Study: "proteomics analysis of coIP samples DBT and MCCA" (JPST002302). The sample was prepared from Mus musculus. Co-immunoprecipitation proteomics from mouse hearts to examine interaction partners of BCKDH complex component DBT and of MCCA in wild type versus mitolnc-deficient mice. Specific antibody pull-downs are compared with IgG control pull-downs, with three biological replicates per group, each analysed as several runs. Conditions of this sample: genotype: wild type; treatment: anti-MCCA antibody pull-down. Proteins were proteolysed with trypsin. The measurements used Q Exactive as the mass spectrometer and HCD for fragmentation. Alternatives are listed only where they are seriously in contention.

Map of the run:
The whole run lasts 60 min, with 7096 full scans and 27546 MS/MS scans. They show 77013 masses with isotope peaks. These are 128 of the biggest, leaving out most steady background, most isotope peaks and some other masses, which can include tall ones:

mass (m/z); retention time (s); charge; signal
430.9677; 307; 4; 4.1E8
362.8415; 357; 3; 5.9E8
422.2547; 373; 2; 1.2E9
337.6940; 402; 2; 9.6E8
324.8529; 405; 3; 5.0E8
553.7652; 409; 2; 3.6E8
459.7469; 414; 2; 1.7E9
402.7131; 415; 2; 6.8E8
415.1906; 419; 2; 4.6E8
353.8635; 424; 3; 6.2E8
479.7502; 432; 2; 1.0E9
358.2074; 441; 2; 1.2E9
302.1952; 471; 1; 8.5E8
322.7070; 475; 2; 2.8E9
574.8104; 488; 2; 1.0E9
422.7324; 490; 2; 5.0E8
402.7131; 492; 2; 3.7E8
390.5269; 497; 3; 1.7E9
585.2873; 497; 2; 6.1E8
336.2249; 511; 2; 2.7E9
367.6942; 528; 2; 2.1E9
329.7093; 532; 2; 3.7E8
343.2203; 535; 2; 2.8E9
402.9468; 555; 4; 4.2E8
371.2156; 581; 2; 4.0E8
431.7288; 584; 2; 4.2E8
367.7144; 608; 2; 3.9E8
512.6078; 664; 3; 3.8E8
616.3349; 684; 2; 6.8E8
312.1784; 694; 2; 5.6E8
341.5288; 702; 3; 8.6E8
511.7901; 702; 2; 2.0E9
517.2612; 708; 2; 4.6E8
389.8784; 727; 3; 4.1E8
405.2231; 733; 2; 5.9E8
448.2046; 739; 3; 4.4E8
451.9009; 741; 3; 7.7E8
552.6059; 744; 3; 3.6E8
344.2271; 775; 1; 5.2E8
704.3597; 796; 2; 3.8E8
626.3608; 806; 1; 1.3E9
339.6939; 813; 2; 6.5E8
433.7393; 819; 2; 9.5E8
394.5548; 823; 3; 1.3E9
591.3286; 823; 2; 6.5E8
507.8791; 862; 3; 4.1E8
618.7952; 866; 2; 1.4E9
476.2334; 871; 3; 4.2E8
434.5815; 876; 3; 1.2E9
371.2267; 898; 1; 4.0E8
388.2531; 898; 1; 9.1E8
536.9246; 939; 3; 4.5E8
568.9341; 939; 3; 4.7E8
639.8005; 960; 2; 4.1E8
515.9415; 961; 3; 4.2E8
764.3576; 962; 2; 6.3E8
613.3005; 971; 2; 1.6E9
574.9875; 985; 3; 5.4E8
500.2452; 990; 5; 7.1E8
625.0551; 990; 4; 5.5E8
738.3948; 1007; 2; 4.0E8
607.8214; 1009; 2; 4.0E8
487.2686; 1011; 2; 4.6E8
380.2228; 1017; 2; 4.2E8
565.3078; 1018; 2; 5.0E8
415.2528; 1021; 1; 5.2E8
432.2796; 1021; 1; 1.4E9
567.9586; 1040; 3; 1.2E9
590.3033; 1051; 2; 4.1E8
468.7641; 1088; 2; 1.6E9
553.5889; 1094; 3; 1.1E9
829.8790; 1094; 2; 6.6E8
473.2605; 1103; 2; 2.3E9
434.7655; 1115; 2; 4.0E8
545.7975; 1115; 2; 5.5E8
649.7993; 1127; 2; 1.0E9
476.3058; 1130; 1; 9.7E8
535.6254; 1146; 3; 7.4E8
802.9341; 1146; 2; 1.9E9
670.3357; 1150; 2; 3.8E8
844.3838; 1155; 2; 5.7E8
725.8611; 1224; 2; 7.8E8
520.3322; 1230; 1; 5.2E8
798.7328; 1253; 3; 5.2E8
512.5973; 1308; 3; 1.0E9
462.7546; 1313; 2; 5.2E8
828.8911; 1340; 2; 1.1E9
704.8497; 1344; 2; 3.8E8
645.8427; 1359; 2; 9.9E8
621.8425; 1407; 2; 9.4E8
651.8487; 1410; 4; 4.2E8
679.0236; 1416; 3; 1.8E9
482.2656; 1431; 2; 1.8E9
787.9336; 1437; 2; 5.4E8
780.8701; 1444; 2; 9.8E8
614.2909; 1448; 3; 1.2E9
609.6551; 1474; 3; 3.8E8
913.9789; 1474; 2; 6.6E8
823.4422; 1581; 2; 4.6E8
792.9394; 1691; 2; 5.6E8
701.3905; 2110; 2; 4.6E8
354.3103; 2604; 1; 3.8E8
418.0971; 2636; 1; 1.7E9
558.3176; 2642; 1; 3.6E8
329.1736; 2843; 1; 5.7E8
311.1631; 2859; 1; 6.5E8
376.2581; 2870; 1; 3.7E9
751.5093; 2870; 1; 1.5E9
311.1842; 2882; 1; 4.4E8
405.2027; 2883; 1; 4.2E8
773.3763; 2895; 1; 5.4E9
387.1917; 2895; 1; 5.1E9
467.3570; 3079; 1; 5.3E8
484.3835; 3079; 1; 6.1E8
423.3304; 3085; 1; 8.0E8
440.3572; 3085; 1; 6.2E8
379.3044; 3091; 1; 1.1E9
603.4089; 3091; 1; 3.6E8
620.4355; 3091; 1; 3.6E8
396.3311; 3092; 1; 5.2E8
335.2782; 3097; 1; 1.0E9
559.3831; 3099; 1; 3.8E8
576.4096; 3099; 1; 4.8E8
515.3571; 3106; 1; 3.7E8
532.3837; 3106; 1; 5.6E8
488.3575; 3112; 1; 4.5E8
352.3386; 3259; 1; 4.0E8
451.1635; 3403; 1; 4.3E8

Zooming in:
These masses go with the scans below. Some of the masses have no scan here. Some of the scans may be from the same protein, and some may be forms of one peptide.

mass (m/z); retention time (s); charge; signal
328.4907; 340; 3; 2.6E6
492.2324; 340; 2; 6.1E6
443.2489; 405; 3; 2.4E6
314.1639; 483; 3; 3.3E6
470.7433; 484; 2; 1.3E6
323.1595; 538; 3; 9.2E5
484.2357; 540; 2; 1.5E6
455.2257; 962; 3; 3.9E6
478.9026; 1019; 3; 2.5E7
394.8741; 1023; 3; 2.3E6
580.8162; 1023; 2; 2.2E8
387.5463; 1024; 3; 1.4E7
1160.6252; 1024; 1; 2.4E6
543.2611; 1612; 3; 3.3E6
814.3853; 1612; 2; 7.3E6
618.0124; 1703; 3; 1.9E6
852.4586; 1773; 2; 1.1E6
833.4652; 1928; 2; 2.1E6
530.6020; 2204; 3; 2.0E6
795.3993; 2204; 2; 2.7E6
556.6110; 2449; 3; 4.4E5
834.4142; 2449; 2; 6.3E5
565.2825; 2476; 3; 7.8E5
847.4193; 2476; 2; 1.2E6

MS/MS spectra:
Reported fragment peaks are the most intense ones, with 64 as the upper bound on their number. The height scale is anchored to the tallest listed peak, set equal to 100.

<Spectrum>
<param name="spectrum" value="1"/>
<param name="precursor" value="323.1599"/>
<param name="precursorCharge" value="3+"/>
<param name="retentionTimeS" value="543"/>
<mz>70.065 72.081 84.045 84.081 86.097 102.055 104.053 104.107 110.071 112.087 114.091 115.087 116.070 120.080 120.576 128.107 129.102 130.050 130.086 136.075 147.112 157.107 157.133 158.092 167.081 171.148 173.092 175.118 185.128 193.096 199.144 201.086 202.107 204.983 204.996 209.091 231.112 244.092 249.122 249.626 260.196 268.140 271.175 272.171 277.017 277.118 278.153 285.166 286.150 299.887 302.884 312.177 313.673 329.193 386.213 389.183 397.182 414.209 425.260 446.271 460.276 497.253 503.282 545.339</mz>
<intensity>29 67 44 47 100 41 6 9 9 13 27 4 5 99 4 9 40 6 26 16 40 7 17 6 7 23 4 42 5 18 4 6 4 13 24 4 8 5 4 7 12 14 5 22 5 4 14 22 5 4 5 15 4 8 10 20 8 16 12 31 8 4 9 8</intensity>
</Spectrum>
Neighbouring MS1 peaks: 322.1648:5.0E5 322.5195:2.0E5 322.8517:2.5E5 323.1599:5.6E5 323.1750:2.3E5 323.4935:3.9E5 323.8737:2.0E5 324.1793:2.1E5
Candidate sequences: {"RQEFEMK": 0.85}
From: Alpha-2-macroglobulin (A2M, Q7SIH1, Bos taurus), a common contaminant
Peak identities:
- y1, 147.112
- y2, 278.153
- b2, 285.166
- b3, 414.209
- y1-H2O, 129.102
- y1-NH3, 130.086
- y3-H2O, 389.183
- b2-NH3, 268.140
- b3-NH3, 397.182
- a3, 386.213
- immonium E-H2O, 84.045
- immonium K-NH3, 84.081
- immonium E, 102.055
- immonium M, 104.053
- immonium R-NH3, 112.087
- immonium F, 120.080

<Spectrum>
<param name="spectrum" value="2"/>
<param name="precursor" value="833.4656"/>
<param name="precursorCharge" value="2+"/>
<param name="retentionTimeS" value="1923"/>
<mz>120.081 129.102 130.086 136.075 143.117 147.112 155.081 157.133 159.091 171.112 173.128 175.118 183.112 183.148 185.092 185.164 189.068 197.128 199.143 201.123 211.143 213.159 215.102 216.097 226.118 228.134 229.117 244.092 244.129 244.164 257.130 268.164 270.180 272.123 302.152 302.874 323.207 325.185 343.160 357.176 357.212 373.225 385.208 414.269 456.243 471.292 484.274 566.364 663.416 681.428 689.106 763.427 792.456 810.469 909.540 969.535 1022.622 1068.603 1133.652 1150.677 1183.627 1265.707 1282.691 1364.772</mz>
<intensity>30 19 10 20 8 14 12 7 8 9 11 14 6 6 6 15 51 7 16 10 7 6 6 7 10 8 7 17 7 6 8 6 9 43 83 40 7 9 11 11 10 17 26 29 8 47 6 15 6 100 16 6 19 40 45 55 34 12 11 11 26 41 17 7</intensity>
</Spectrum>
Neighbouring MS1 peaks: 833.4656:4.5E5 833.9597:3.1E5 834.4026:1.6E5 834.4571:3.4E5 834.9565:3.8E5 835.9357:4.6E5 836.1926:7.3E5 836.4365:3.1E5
Candidate sequences: {"MGLVDQLVEPLGPGIK": 0.99}
From: Trifunctional enzyme subunit alpha, mitochondrial (Hadha, Q8BMS1)
Peak identities:
- y1, 147.112
- y4, 414.269
- y5, 471.292
- y7, 681.428
- y8, 810.469
- y9, 909.540
- y10, 1022.622
- y11, 1150.677
- y12, 1265.707
- y13, 1364.772
- b2, 189.068
- b3, 302.152
- y1-H2O, 129.102
- y1-NH3, 130.086
- y8-H2O, 792.456
- y11-NH3, 1133.652
- internal-GL-CO, 143.117
- internal-GP, 155.081
- internal-GL, 171.112
- internal-PL-CO, 183.148
- internal-LV-CO, 185.164
- internal-VE-CO, 201.123
- internal-PL, 211.143
- internal-LV, 213.159
- internal-VD, 215.102
- internal-DQ-CO, 216.097
- internal-VE, 229.117
- internal-DQ, 244.092
- internal-PLG, 268.164
- internal-GLV, 270.180
- internal-LGPG, 325.185
- internal-VDQ, 343.160
- internal-DQL, 357.176
- internal-GLVD, 385.208
- internal-LVDQ, 456.243

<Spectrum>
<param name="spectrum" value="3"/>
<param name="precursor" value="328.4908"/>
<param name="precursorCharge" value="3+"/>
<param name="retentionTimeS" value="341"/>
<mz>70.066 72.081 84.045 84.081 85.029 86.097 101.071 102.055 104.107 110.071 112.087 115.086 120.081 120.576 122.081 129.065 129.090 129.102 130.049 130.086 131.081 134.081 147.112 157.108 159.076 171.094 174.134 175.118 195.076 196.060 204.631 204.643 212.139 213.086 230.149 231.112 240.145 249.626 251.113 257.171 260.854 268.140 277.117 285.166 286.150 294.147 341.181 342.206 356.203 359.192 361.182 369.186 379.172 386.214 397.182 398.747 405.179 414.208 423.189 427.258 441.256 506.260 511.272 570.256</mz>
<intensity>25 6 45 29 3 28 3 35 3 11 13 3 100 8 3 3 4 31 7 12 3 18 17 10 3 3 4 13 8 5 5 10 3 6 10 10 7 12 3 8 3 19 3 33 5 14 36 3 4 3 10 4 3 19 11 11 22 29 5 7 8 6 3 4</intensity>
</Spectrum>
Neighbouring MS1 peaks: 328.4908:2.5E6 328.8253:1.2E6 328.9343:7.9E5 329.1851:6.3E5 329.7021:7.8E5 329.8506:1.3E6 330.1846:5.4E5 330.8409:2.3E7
Compared with scan 1, the neutral mass is about 15.99 Da heavier. The peaks in common include scan 1's b2, b3 and y1. Moved by the same mass: that scan's y2 to 294.147.
Candidate sequences: {"RQEFEM[+15.9949]K": 0.99}
From: Alpha-2-macroglobulin (A2M, Q7SIH1, Bos taurus), a common contaminant
Peak identities:
- y1, 147.112
- y2, 294.147
- y3, 423.189
- y4, 570.256
- b2, 285.166
- b3, 414.208
- y1-H2O, 129.102
- y1-NH3, 130.086
- y2-CH4SO, 230.149
- y3-CH4SO, 359.192
- y3-H2O, 405.179
- y4-CH4SO, 506.260
- b2-NH3, 268.140
- b2-H2O++, 134.081
- b3-NH3, 397.182
- a2, 257.171
- a3, 386.214
- immonium E-H2O, 84.045
- immonium K-NH3, 84.081
- immonium Q, 101.071
- immonium E, 102.055
- immonium R-NH3, 112.087
- immonium F, 120.081

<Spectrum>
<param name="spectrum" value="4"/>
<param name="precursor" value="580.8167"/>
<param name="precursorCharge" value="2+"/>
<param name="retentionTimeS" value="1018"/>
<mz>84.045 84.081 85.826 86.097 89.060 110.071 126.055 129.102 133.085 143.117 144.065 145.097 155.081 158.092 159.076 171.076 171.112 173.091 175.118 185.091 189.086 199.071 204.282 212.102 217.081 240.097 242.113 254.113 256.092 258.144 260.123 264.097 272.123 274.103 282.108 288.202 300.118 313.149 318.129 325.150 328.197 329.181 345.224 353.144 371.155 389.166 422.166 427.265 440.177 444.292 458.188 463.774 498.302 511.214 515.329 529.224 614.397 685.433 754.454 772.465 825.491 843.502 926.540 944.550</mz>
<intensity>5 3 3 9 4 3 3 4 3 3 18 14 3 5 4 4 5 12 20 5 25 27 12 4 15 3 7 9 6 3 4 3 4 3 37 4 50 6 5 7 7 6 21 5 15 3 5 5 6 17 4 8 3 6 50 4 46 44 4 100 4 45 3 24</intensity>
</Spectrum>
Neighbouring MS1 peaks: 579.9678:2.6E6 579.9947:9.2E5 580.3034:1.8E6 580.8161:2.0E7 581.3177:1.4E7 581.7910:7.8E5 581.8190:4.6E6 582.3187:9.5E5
Candidate sequences: {"DTTASAVAVGLR": 0.99}
From: Trifunctional enzyme subunit alpha, mitochondrial (Hadha, Q8BMS1)
Peak identities:
- y1, 175.118
- y2, 288.202
- y3, 345.224
- y4, 444.292
- y5, 515.329
- y6, 614.397
- y7, 685.433
- y8, 772.465
- y9, 843.502
- y10, 944.550
- b2, 217.081
- b3, 318.129
- b4, 389.166
- y1-NH3, 158.092
- y3-NH3, 328.197
- y4-NH3, 427.265
- y5-NH3, 498.302
- y8-H2O, 754.454
- y9-H2O, 825.491
- y10-H2O, 926.540
- y10-H2O++, 463.774
- b2-H2O, 199.071
- b3-H2O, 300.118
- b4-H2O, 371.155
- b5-H2O, 458.188
- b6-H2O, 529.224
- a2, 189.086
- internal-AV-CO, 143.117
- internal-TA-CO, 145.097
- internal-TA-H2O, 155.081
- internal-AS, 159.076
- internal-AV, 171.112
- internal-TA, 173.091
- internal-TAS-H2O, 242.113
- internal-SAV, 258.144
- internal-TAS, 260.123
- internal-ASAV, 329.181
- immonium L/I, 86.097

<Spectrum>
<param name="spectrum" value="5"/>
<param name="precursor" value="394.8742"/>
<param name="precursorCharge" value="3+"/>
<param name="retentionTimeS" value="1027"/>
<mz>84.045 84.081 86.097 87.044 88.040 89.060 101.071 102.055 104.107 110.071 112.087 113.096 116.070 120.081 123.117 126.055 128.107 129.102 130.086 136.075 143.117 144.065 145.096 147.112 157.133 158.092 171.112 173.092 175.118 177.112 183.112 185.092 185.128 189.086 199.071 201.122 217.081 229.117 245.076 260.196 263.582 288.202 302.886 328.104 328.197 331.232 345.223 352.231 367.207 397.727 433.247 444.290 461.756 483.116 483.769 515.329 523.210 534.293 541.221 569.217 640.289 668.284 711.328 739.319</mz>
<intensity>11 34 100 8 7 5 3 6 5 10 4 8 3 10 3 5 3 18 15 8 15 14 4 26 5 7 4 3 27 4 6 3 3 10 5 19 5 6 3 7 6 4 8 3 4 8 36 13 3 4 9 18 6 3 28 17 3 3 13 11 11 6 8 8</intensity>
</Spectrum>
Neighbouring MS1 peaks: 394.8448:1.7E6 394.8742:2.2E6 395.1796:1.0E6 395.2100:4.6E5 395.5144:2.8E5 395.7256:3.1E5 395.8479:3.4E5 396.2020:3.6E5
Candidate sequences: no peptide assigned

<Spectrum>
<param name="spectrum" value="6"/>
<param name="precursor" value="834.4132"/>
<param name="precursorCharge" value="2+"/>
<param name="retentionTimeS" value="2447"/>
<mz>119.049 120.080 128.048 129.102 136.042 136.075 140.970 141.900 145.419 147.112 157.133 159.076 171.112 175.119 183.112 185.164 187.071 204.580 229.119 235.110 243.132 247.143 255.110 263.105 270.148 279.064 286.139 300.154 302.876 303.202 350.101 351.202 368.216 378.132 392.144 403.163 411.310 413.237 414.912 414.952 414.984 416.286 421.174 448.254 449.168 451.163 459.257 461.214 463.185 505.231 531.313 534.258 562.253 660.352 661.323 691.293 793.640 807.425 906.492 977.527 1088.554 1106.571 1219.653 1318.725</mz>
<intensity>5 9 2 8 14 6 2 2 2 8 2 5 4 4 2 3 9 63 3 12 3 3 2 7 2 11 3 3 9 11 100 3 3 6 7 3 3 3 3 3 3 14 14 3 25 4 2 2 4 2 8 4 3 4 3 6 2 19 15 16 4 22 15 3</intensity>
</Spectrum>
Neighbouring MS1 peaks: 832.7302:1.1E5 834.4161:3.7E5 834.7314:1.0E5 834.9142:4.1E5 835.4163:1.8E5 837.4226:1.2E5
Candidate sequences: {"ADM[+31.9898]VIEAVFEDLGVK": 0.90}
From: Trifunctional enzyme subunit alpha, mitochondrial (Hadha, Q8BMS1)
Peak identities:
- y1, 147.112
- y3, 303.202
- y4, 416.286
- y5, 531.313
- y6, 660.352
- y7, 807.425
- y8, 906.492
- y9, 977.527
- y10, 1106.571
- y11, 1219.653
- y12, 1318.725
- b2, 187.071
- b3, 350.101
- b4, 449.168
- b5, 562.253
- b6, 691.293
- y1-H2O, 129.102
- y10-H2O, 1088.554
- a2, 159.076
- a4, 421.174
- a5, 534.258
- internal-AV, 171.112
- internal-DL, 229.119
- internal-M[+31.9898]V-CO, 235.110
- internal-IE, 243.132
- internal-VF, 247.143
- internal-M[+31.9898]V, 263.105
- internal-DM[+31.9898], 279.064
- internal-DLG, 286.139
- internal-EAV, 300.154
- internal-DM[+31.9898]V, 378.132
- internal-FED, 392.144
- internal-VIEA, 413.237
- internal-M[+31.9898]VIE, 505.231
- immonium F, 120.080

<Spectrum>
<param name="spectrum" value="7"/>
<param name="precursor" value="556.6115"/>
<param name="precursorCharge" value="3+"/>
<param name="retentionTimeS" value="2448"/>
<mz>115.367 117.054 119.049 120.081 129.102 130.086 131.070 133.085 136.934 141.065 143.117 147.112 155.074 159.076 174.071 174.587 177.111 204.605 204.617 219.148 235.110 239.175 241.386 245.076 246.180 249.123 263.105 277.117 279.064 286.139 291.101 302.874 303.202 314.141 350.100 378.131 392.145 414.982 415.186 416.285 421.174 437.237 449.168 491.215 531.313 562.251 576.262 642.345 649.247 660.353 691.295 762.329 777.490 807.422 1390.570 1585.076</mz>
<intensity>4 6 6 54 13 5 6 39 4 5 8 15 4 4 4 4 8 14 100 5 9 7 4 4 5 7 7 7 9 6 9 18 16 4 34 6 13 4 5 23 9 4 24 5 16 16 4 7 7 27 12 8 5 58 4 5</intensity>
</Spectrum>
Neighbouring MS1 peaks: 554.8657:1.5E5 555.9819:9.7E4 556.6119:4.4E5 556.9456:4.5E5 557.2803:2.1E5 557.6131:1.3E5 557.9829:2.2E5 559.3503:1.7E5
Same neutral mass as scan 6, in a different charge state and at about the same time. The peaks in common include that scan's b5, b6, y1, y3, y4, y5, y6 and y7.
Candidate sequences: {"ADM[+31.9898]VIEAVFEDLGVK": 0.85}
From: Trifunctional enzyme subunit alpha, mitochondrial (Hadha, Q8BMS1)
Peak identities:
- y1, 147.112
- y2, 246.180
- y3, 303.202
- y4, 416.285
- y5, 531.313
- y6, 660.353
- y7, 807.422
- b3, 350.100
- b4, 449.168
- b5, 562.251
- b6, 691.295
- b7, 762.329
- y1-H2O, 129.102
- y1-NH3, 130.086
- y6-H2O, 642.345
- a2, 159.076
- a4, 421.174
- internal-M[+31.9898]V-CO, 235.110
- internal-ED, 245.076
- internal-FE-CO, 249.123
- internal-M[+31.9898]V, 263.105
- internal-FE, 277.117
- internal-DM[+31.9898], 279.064
- internal-DLG, 286.139
- internal-DM[+31.9898]V, 378.131
- internal-FED, 392.145
- internal-DM[+31.9898]VI, 491.215
- immonium F, 120.081

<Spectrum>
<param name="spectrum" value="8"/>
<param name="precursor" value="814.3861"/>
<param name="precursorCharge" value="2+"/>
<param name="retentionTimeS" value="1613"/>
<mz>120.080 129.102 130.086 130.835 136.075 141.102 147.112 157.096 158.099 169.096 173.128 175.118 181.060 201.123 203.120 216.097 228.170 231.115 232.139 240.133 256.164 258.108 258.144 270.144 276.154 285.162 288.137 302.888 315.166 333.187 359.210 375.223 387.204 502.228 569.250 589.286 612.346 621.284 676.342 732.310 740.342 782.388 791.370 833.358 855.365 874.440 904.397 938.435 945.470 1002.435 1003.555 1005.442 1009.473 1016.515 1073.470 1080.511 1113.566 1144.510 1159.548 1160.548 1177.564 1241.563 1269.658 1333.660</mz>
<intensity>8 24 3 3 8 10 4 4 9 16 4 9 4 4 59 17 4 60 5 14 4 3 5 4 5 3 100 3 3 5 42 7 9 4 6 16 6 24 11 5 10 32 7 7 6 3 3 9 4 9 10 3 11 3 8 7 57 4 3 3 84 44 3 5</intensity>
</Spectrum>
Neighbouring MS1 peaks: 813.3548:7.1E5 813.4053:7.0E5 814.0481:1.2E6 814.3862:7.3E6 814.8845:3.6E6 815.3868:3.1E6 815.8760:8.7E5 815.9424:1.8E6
Candidate sequences: {"MVGVPAAFDM[+15.9949]M[+15.9949]LTGR": 0.99}
From: Trifunctional enzyme subunit alpha, mitochondrial (Hadha, Q8BMS1)
Peak identities:
- y1, 175.118
- y2, 232.139
- y3, 333.187
- y6, 740.342
- y7, 855.365
- y8, 1002.435
- y9, 1073.470
- y10, 1144.510
- y11, 1241.563
- y11++, 621.284
- b2, 231.115
- b3, 288.137
- b4, 387.204
- y6-CH4SO, 676.342
- y7-CH4SO, 791.370
- y8-CH4SO, 938.435
- y9-CH4SO, 1009.473
- y10-CH4SO, 1080.511
- y11-CH4SO, 1177.564
- y11-CH4SO++, 589.286
- y13-CH4SO, 1333.660
- a2, 203.120
- a4, 359.210
- precursor-CH4SO++, 782.388
- internal-VG-CO, 129.102
- internal-PA-CO, 141.102
- internal-VG, 157.096
- internal-PA, 169.096
- internal-PAA, 240.133
- internal-VGV, 256.164
- internal-PAAFD, 502.228
- immonium F, 120.080

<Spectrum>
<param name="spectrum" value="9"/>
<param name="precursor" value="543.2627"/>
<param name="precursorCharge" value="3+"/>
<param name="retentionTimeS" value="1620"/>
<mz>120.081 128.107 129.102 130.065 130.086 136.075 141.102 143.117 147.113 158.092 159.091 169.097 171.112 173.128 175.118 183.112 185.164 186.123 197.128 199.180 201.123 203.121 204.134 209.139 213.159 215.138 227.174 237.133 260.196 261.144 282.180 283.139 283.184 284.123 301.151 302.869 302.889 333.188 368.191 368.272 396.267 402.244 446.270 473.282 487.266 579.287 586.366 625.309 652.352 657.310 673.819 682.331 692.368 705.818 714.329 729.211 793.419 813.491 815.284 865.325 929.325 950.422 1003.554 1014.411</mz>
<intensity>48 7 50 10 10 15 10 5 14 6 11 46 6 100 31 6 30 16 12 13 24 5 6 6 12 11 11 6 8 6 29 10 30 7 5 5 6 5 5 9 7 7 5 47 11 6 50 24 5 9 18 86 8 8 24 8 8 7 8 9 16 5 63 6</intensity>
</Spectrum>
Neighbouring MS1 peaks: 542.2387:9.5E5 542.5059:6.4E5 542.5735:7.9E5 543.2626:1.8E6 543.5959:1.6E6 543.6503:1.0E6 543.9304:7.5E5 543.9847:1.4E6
Candidate sequences: {"SLNSEM[+15.9949]DNILANLR, carrying a sodium ion in place of a proton (+21.982 Da) at an undetermined site": 0.90}
From: Trifunctional enzyme subunit alpha, mitochondrial (Hadha, Q8BMS1)
Peak identities:
- y1, 175.118
- y3, 402.244
- y4, 473.282
- y5, 586.366
- y7, 813.491
- y11++, 657.310
- y12++, 714.329
- b2, 201.123
- b7, 815.284
- b8, 929.325
- y1-NH3, 158.092
- y11-CH4SO++, 625.309
- y12-CH4SO++, 682.331
- y12-NH3++, 705.818
- b2-H2O, 183.112
- b8-CH4SO, 865.325
- a2, 173.128

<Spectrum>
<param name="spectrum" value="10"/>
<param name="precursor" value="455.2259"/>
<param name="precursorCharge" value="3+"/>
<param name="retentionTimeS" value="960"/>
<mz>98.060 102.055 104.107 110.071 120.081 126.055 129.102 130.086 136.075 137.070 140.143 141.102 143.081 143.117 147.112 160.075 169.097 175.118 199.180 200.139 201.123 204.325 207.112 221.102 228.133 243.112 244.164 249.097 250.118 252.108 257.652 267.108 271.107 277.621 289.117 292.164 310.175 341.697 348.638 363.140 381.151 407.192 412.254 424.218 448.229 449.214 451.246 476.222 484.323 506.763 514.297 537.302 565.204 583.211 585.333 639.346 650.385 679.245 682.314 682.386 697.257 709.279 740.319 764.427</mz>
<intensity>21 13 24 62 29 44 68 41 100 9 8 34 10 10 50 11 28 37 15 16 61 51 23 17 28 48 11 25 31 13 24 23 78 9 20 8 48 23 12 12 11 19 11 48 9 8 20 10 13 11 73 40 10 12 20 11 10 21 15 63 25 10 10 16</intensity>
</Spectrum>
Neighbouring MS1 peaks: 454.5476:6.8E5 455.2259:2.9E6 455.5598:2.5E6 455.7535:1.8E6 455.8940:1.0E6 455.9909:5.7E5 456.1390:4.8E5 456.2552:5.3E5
Candidate sequences: unknown

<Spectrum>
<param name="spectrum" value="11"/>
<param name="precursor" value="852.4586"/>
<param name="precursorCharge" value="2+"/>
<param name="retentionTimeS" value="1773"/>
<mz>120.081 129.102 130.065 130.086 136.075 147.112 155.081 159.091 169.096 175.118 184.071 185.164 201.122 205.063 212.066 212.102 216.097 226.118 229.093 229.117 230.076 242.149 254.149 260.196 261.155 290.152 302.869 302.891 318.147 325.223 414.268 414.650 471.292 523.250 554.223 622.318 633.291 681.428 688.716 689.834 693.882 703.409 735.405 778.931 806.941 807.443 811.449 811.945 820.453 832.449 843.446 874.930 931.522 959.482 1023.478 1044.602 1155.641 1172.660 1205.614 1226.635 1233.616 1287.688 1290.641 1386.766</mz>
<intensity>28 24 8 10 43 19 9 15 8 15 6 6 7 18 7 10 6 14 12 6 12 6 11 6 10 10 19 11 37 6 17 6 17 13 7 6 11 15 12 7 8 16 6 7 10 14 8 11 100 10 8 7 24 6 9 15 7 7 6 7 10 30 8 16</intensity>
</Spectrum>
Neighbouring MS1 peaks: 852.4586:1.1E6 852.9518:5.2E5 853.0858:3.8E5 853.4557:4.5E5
Against scan 2, the neutral mass is about 37.99 Da heavier. Recurring here: that scan's y1, y4, y5 and y7.
Candidate sequences: {"M[+15.9949]GLVDQLVEPLGPGIK with a sodium ion in place of a proton (+21.982 Da); the site is not settled": 0.90}
From: Trifunctional enzyme subunit alpha, mitochondrial (Hadha, Q8BMS1)
Peak identities:
- y1, 147.112
- y2, 260.196
- y4, 414.268
- y5, 471.292
- y7, 681.428
- y8, 832.449
- y9, 931.522
- y10, 1044.602
- y11, 1172.660
- y12, 1287.688
- y13, 1386.766
- y13++, 693.882
- y15++, 778.931
- b2, 205.063
- b3, 318.147
- b9, 1023.478
- b11, 1233.616
- b12, 1290.641
- y1-H2O, 129.102
- y1-NH3, 130.086
- y11-NH3, 1155.641
- b3-CH4SO, 254.149
- b9-CH4SO, 959.482
- b12-CH4SO, 1226.635
- a3, 290.152
- a11, 1205.614
- precursor-CH4SO++, 820.453
- precursor-H2O++, 843.446
- internal-GPG, 212.102

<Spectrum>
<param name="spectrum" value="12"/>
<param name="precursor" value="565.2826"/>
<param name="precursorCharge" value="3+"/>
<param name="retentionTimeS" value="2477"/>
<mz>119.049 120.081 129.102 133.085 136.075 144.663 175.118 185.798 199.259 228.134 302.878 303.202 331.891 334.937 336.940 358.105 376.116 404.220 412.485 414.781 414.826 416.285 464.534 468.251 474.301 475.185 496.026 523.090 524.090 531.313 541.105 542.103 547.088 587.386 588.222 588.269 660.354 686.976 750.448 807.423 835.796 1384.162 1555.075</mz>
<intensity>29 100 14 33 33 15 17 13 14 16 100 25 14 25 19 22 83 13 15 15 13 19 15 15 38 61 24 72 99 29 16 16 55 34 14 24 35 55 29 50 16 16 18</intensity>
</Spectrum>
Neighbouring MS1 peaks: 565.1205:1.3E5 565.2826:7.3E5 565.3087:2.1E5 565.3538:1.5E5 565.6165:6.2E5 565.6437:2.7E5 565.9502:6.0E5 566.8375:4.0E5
Against scan 7, this peptide measures about 26.01 Da heavier. Recurring here: scan 7's y3, y4, y5, y6 and y7. Moved by the same mass: scan 7's b3 to 376.116, b4 to 475.185, b5 to 588.269.
Candidate sequences: {"[+42.0106]-ADM[+15.9949]VIEAVFEDLGVK": 0.85}
From: Trifunctional enzyme subunit alpha, mitochondrial (Hadha, Q8BMS1)
Peak identities:
- y3, 303.202
- y4, 416.285
- y5, 531.313
- y6, 660.354
- y7, 807.423
- b3, 376.116
- b4, 475.185
- b5, 588.269
- y1-H2O, 129.102
- b3-H2O, 358.105
- immonium F, 120.081

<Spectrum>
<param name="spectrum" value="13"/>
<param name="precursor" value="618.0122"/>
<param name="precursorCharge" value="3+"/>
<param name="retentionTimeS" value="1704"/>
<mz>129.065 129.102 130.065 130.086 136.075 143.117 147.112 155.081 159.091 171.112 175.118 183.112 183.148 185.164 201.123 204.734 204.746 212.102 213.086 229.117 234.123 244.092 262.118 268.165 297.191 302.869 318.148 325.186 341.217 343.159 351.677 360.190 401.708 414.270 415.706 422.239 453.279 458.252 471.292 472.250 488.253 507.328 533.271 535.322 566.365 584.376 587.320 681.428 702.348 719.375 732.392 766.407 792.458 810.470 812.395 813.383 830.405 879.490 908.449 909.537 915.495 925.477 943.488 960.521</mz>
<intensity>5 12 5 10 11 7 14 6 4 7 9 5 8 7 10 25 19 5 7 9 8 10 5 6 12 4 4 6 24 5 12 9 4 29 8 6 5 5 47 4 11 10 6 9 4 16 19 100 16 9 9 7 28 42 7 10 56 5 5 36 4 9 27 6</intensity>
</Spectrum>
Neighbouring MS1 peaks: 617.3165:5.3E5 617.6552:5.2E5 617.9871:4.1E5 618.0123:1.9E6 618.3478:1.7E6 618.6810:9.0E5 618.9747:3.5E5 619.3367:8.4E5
Against scan 11, this peptide measures about 148.11 Da heavier. The peaks in common include that scan's y1, y4, y5 and y7.
Candidate sequences: {"[+42.0106]-KM[+15.9949]GLVDQLVEPLGPGIK": 0.90}
From: Trifunctional enzyme subunit alpha, mitochondrial (Hadha, Q8BMS1)
Peak identities:
- y1, 147.112
- y4, 414.270
- y5, 471.292
- y6, 584.376
- y7, 681.428
- y7++, 341.217
- y8, 810.470
- y9, 909.537
- b1, 171.112
- b2, 318.148
- b4, 488.253
- b5, 587.320
- b6, 702.348
- b6++, 351.677
- b7, 830.405
- b7++, 415.706
- b8, 943.488
- b8++, 472.250
- y1-H2O, 129.102
- y1-NH3, 130.086
- y8-H2O, 792.458
- b7-CH4SO, 766.407
- b7-H2O, 812.395
- b7-NH3, 813.383
- b8-CH4SO, 879.490
- b8-H2O, 925.477
- a1, 143.117
- a8, 915.495
- internal-GP, 155.081
- internal-VE-CO, 201.123
- internal-GPG, 212.102
- internal-VE, 229.117
- internal-DQ, 244.092
- internal-PLG, 268.165
- internal-LGPG, 325.186
- internal-VDQ, 343.159
- internal-PLGPG, 422.239
- internal-PLGPGI, 535.322

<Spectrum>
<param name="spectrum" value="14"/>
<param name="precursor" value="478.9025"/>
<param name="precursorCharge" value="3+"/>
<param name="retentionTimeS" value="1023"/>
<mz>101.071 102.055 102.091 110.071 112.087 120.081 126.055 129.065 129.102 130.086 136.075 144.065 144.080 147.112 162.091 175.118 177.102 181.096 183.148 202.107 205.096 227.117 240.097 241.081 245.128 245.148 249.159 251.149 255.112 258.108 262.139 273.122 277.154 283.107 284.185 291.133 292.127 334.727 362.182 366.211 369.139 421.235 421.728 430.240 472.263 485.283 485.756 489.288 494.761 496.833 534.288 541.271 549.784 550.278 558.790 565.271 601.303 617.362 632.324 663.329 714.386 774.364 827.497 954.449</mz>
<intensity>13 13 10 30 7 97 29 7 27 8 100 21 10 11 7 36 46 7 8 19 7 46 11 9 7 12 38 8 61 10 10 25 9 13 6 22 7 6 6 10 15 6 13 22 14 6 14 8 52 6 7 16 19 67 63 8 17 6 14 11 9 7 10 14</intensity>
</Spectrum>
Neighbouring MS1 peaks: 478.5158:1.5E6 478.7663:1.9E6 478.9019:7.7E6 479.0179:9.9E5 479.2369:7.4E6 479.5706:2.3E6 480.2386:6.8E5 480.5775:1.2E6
Candidate sequences: {"GFYIYQEGSKN[+0.9840]K": 0.70}
From: Trifunctional enzyme subunit alpha, mitochondrial (Hadha, Q8BMS1), if the peptide is right
Peak identities:
- y1, 147.112
- y2, 262.139
- y5, 534.288
- y6, 663.329
- y8, 954.449
- b2, 205.096
- y1-H2O, 129.102
- y1-NH3, 130.086
- y7-NH3, 774.364
- a2, 177.102
- immonium Q, 101.071
- immonium E, 102.055
- immonium F, 120.081
- immonium Y, 136.075

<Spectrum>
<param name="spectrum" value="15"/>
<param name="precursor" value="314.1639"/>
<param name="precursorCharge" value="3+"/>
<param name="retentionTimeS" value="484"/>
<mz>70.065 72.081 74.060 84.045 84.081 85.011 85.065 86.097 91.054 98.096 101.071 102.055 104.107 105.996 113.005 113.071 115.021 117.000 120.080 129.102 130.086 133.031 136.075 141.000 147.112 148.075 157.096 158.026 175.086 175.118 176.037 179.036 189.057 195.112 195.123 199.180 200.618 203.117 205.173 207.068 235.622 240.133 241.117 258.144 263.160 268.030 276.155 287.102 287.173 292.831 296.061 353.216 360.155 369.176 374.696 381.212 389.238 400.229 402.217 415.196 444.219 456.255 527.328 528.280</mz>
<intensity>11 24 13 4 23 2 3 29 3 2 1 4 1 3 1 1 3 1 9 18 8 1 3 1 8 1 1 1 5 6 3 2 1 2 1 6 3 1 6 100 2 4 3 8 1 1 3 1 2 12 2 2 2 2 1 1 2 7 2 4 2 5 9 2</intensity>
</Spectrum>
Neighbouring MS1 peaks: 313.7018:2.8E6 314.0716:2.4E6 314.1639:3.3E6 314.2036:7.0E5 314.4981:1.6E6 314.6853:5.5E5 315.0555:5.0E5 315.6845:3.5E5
Candidate sequences: {"M[+15.9949]FEKLEK": 0.90}
From: Trifunctional enzyme subunit alpha, mitochondrial (Hadha, Q8BMS1)
Peak identities:
- y1, 147.112
- y1++, 74.060
- y2, 276.155
- y3, 389.238
- y3++, 195.123
- y1-H2O, 129.102
- y1-NH3, 130.086
- y2-H2O, 258.144
- b3-CH4SO, 360.155
- precursor-CH4SO+++, 292.831
- immonium E-H2O, 84.045
- immonium K-NH3, 84.081
- immonium L/I, 86.097
- immonium E, 102.055
- immonium F, 120.080

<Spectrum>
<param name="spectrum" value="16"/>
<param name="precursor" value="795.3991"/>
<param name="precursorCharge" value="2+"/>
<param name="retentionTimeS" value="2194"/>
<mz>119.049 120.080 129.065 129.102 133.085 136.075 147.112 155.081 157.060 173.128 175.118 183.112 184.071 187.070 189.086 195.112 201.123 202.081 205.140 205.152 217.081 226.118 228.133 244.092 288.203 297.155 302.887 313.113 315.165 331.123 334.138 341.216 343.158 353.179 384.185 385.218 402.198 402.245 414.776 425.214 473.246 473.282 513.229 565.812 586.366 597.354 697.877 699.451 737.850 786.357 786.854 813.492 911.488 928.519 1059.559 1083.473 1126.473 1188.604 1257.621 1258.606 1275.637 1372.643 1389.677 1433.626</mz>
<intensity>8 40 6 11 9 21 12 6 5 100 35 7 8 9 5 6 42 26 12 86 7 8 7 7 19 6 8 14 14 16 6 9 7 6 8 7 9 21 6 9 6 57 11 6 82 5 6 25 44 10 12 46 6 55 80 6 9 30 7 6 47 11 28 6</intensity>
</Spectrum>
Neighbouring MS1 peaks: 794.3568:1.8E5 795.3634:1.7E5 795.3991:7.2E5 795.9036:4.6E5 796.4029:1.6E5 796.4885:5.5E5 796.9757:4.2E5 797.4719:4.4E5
Compared with scan 9, the neutral mass is about 37.98 Da lighter. Recurring here: scan 9's b2, y1, y3, y4, y5 and y7.
Candidate sequences: {"SLNSEMDNILANLR": 0.99}
From: Trifunctional enzyme subunit alpha, mitochondrial (Hadha, Q8BMS1)
Peak identities:
- y1, 175.118
- y2, 288.203
- y3, 402.245
- y4, 473.282
- y5, 586.366
- y6, 699.451
- y7, 813.492
- y8, 928.519
- y9, 1059.559
- y10, 1188.604
- y11, 1275.637
- y12, 1389.677
- b2, 201.123
- b3, 315.165
- b4, 402.198
- y3-NH3, 385.218
- y8-NH3, 911.488
- y11-H2O, 1257.621
- y11-NH3, 1258.606
- y12-NH3, 1372.643
- b2-H2O, 183.112
- b3-H2O, 297.155
- b4-H2O, 384.185
- b5-H2O, 513.229
- a2, 173.128
- internal-NS-H2O, 184.071
- internal-SE-CO, 189.086
- internal-NS, 202.081
- internal-SE, 217.081
- internal-LN, 228.133
- internal-NSE-H2O, 313.113
- internal-NSE, 331.123
- internal-NIL, 341.216
- internal-DNI, 343.158

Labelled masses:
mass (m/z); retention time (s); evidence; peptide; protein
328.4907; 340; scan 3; RQEFEM[+15.9949]K; A2M of Bos taurus, a contaminant
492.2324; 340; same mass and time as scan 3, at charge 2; RQEFEM[+15.9949]K; A2M of Bos taurus, a contaminant
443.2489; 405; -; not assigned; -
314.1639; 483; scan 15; M[+15.9949]FEKLEK; Hadha
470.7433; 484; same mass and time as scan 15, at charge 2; M[+15.9949]FEKLEK; Hadha
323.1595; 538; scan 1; RQEFEMK; A2M of Bos taurus, a contaminant
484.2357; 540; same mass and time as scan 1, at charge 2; RQEFEMK; A2M of Bos taurus, a contaminant
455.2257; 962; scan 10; not assigned; -
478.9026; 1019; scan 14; GFYIYQEGSKN[+0.9840]K (uncertain); Hadha, if the peptide is right
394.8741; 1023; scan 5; not assigned; -
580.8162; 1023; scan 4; DTTASAVAVGLR; Hadha
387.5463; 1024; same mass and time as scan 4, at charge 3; DTTASAVAVGLR; Hadha
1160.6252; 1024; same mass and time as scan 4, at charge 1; DTTASAVAVGLR; Hadha
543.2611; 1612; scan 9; SLNSEM[+15.9949]DNILANLR + a sodium ion in place of a proton (+21.982 Da) (site open); Hadha
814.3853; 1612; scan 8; MVGVPAAFDM[+15.9949]M[+15.9949]LTGR; Hadha
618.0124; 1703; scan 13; [+42.0106]-KM[+15.9949]GLVDQLVEPLGPGIK; Hadha
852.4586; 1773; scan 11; M[+15.9949]GLVDQLVEPLGPGIK plus a sodium ion in place of a proton (+21.982 Da), site not determined; Hadha
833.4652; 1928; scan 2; MGLVDQLVEPLGPGIK; Hadha
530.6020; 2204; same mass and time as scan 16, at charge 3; SLNSEMDNILANLR; Hadha
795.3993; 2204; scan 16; SLNSEMDNILANLR; Hadha
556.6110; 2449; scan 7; ADM[+31.9898]VIEAVFEDLGVK; Hadha
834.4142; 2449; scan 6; ADM[+31.9898]VIEAVFEDLGVK; Hadha
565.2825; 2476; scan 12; [+42.0106]-ADM[+15.9949]VIEAVFEDLGVK; Hadha
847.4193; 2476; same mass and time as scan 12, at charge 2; [+42.0106]-ADM[+15.9949]VIEAVFEDLGVK; Hadha

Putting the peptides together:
- Scans 2, 4, 6, 7, 8, 9, 11, 12, 13, 15 and 16: 7 peptides of Trifunctional enzyme subunit alpha, mitochondrial (Hadha, Q8BMS1). These scans cover residues 126-132, 191-205, 214-230, 441-455, 520-531 and 647-660 of its 763 residues. Scan 14 may belong here too.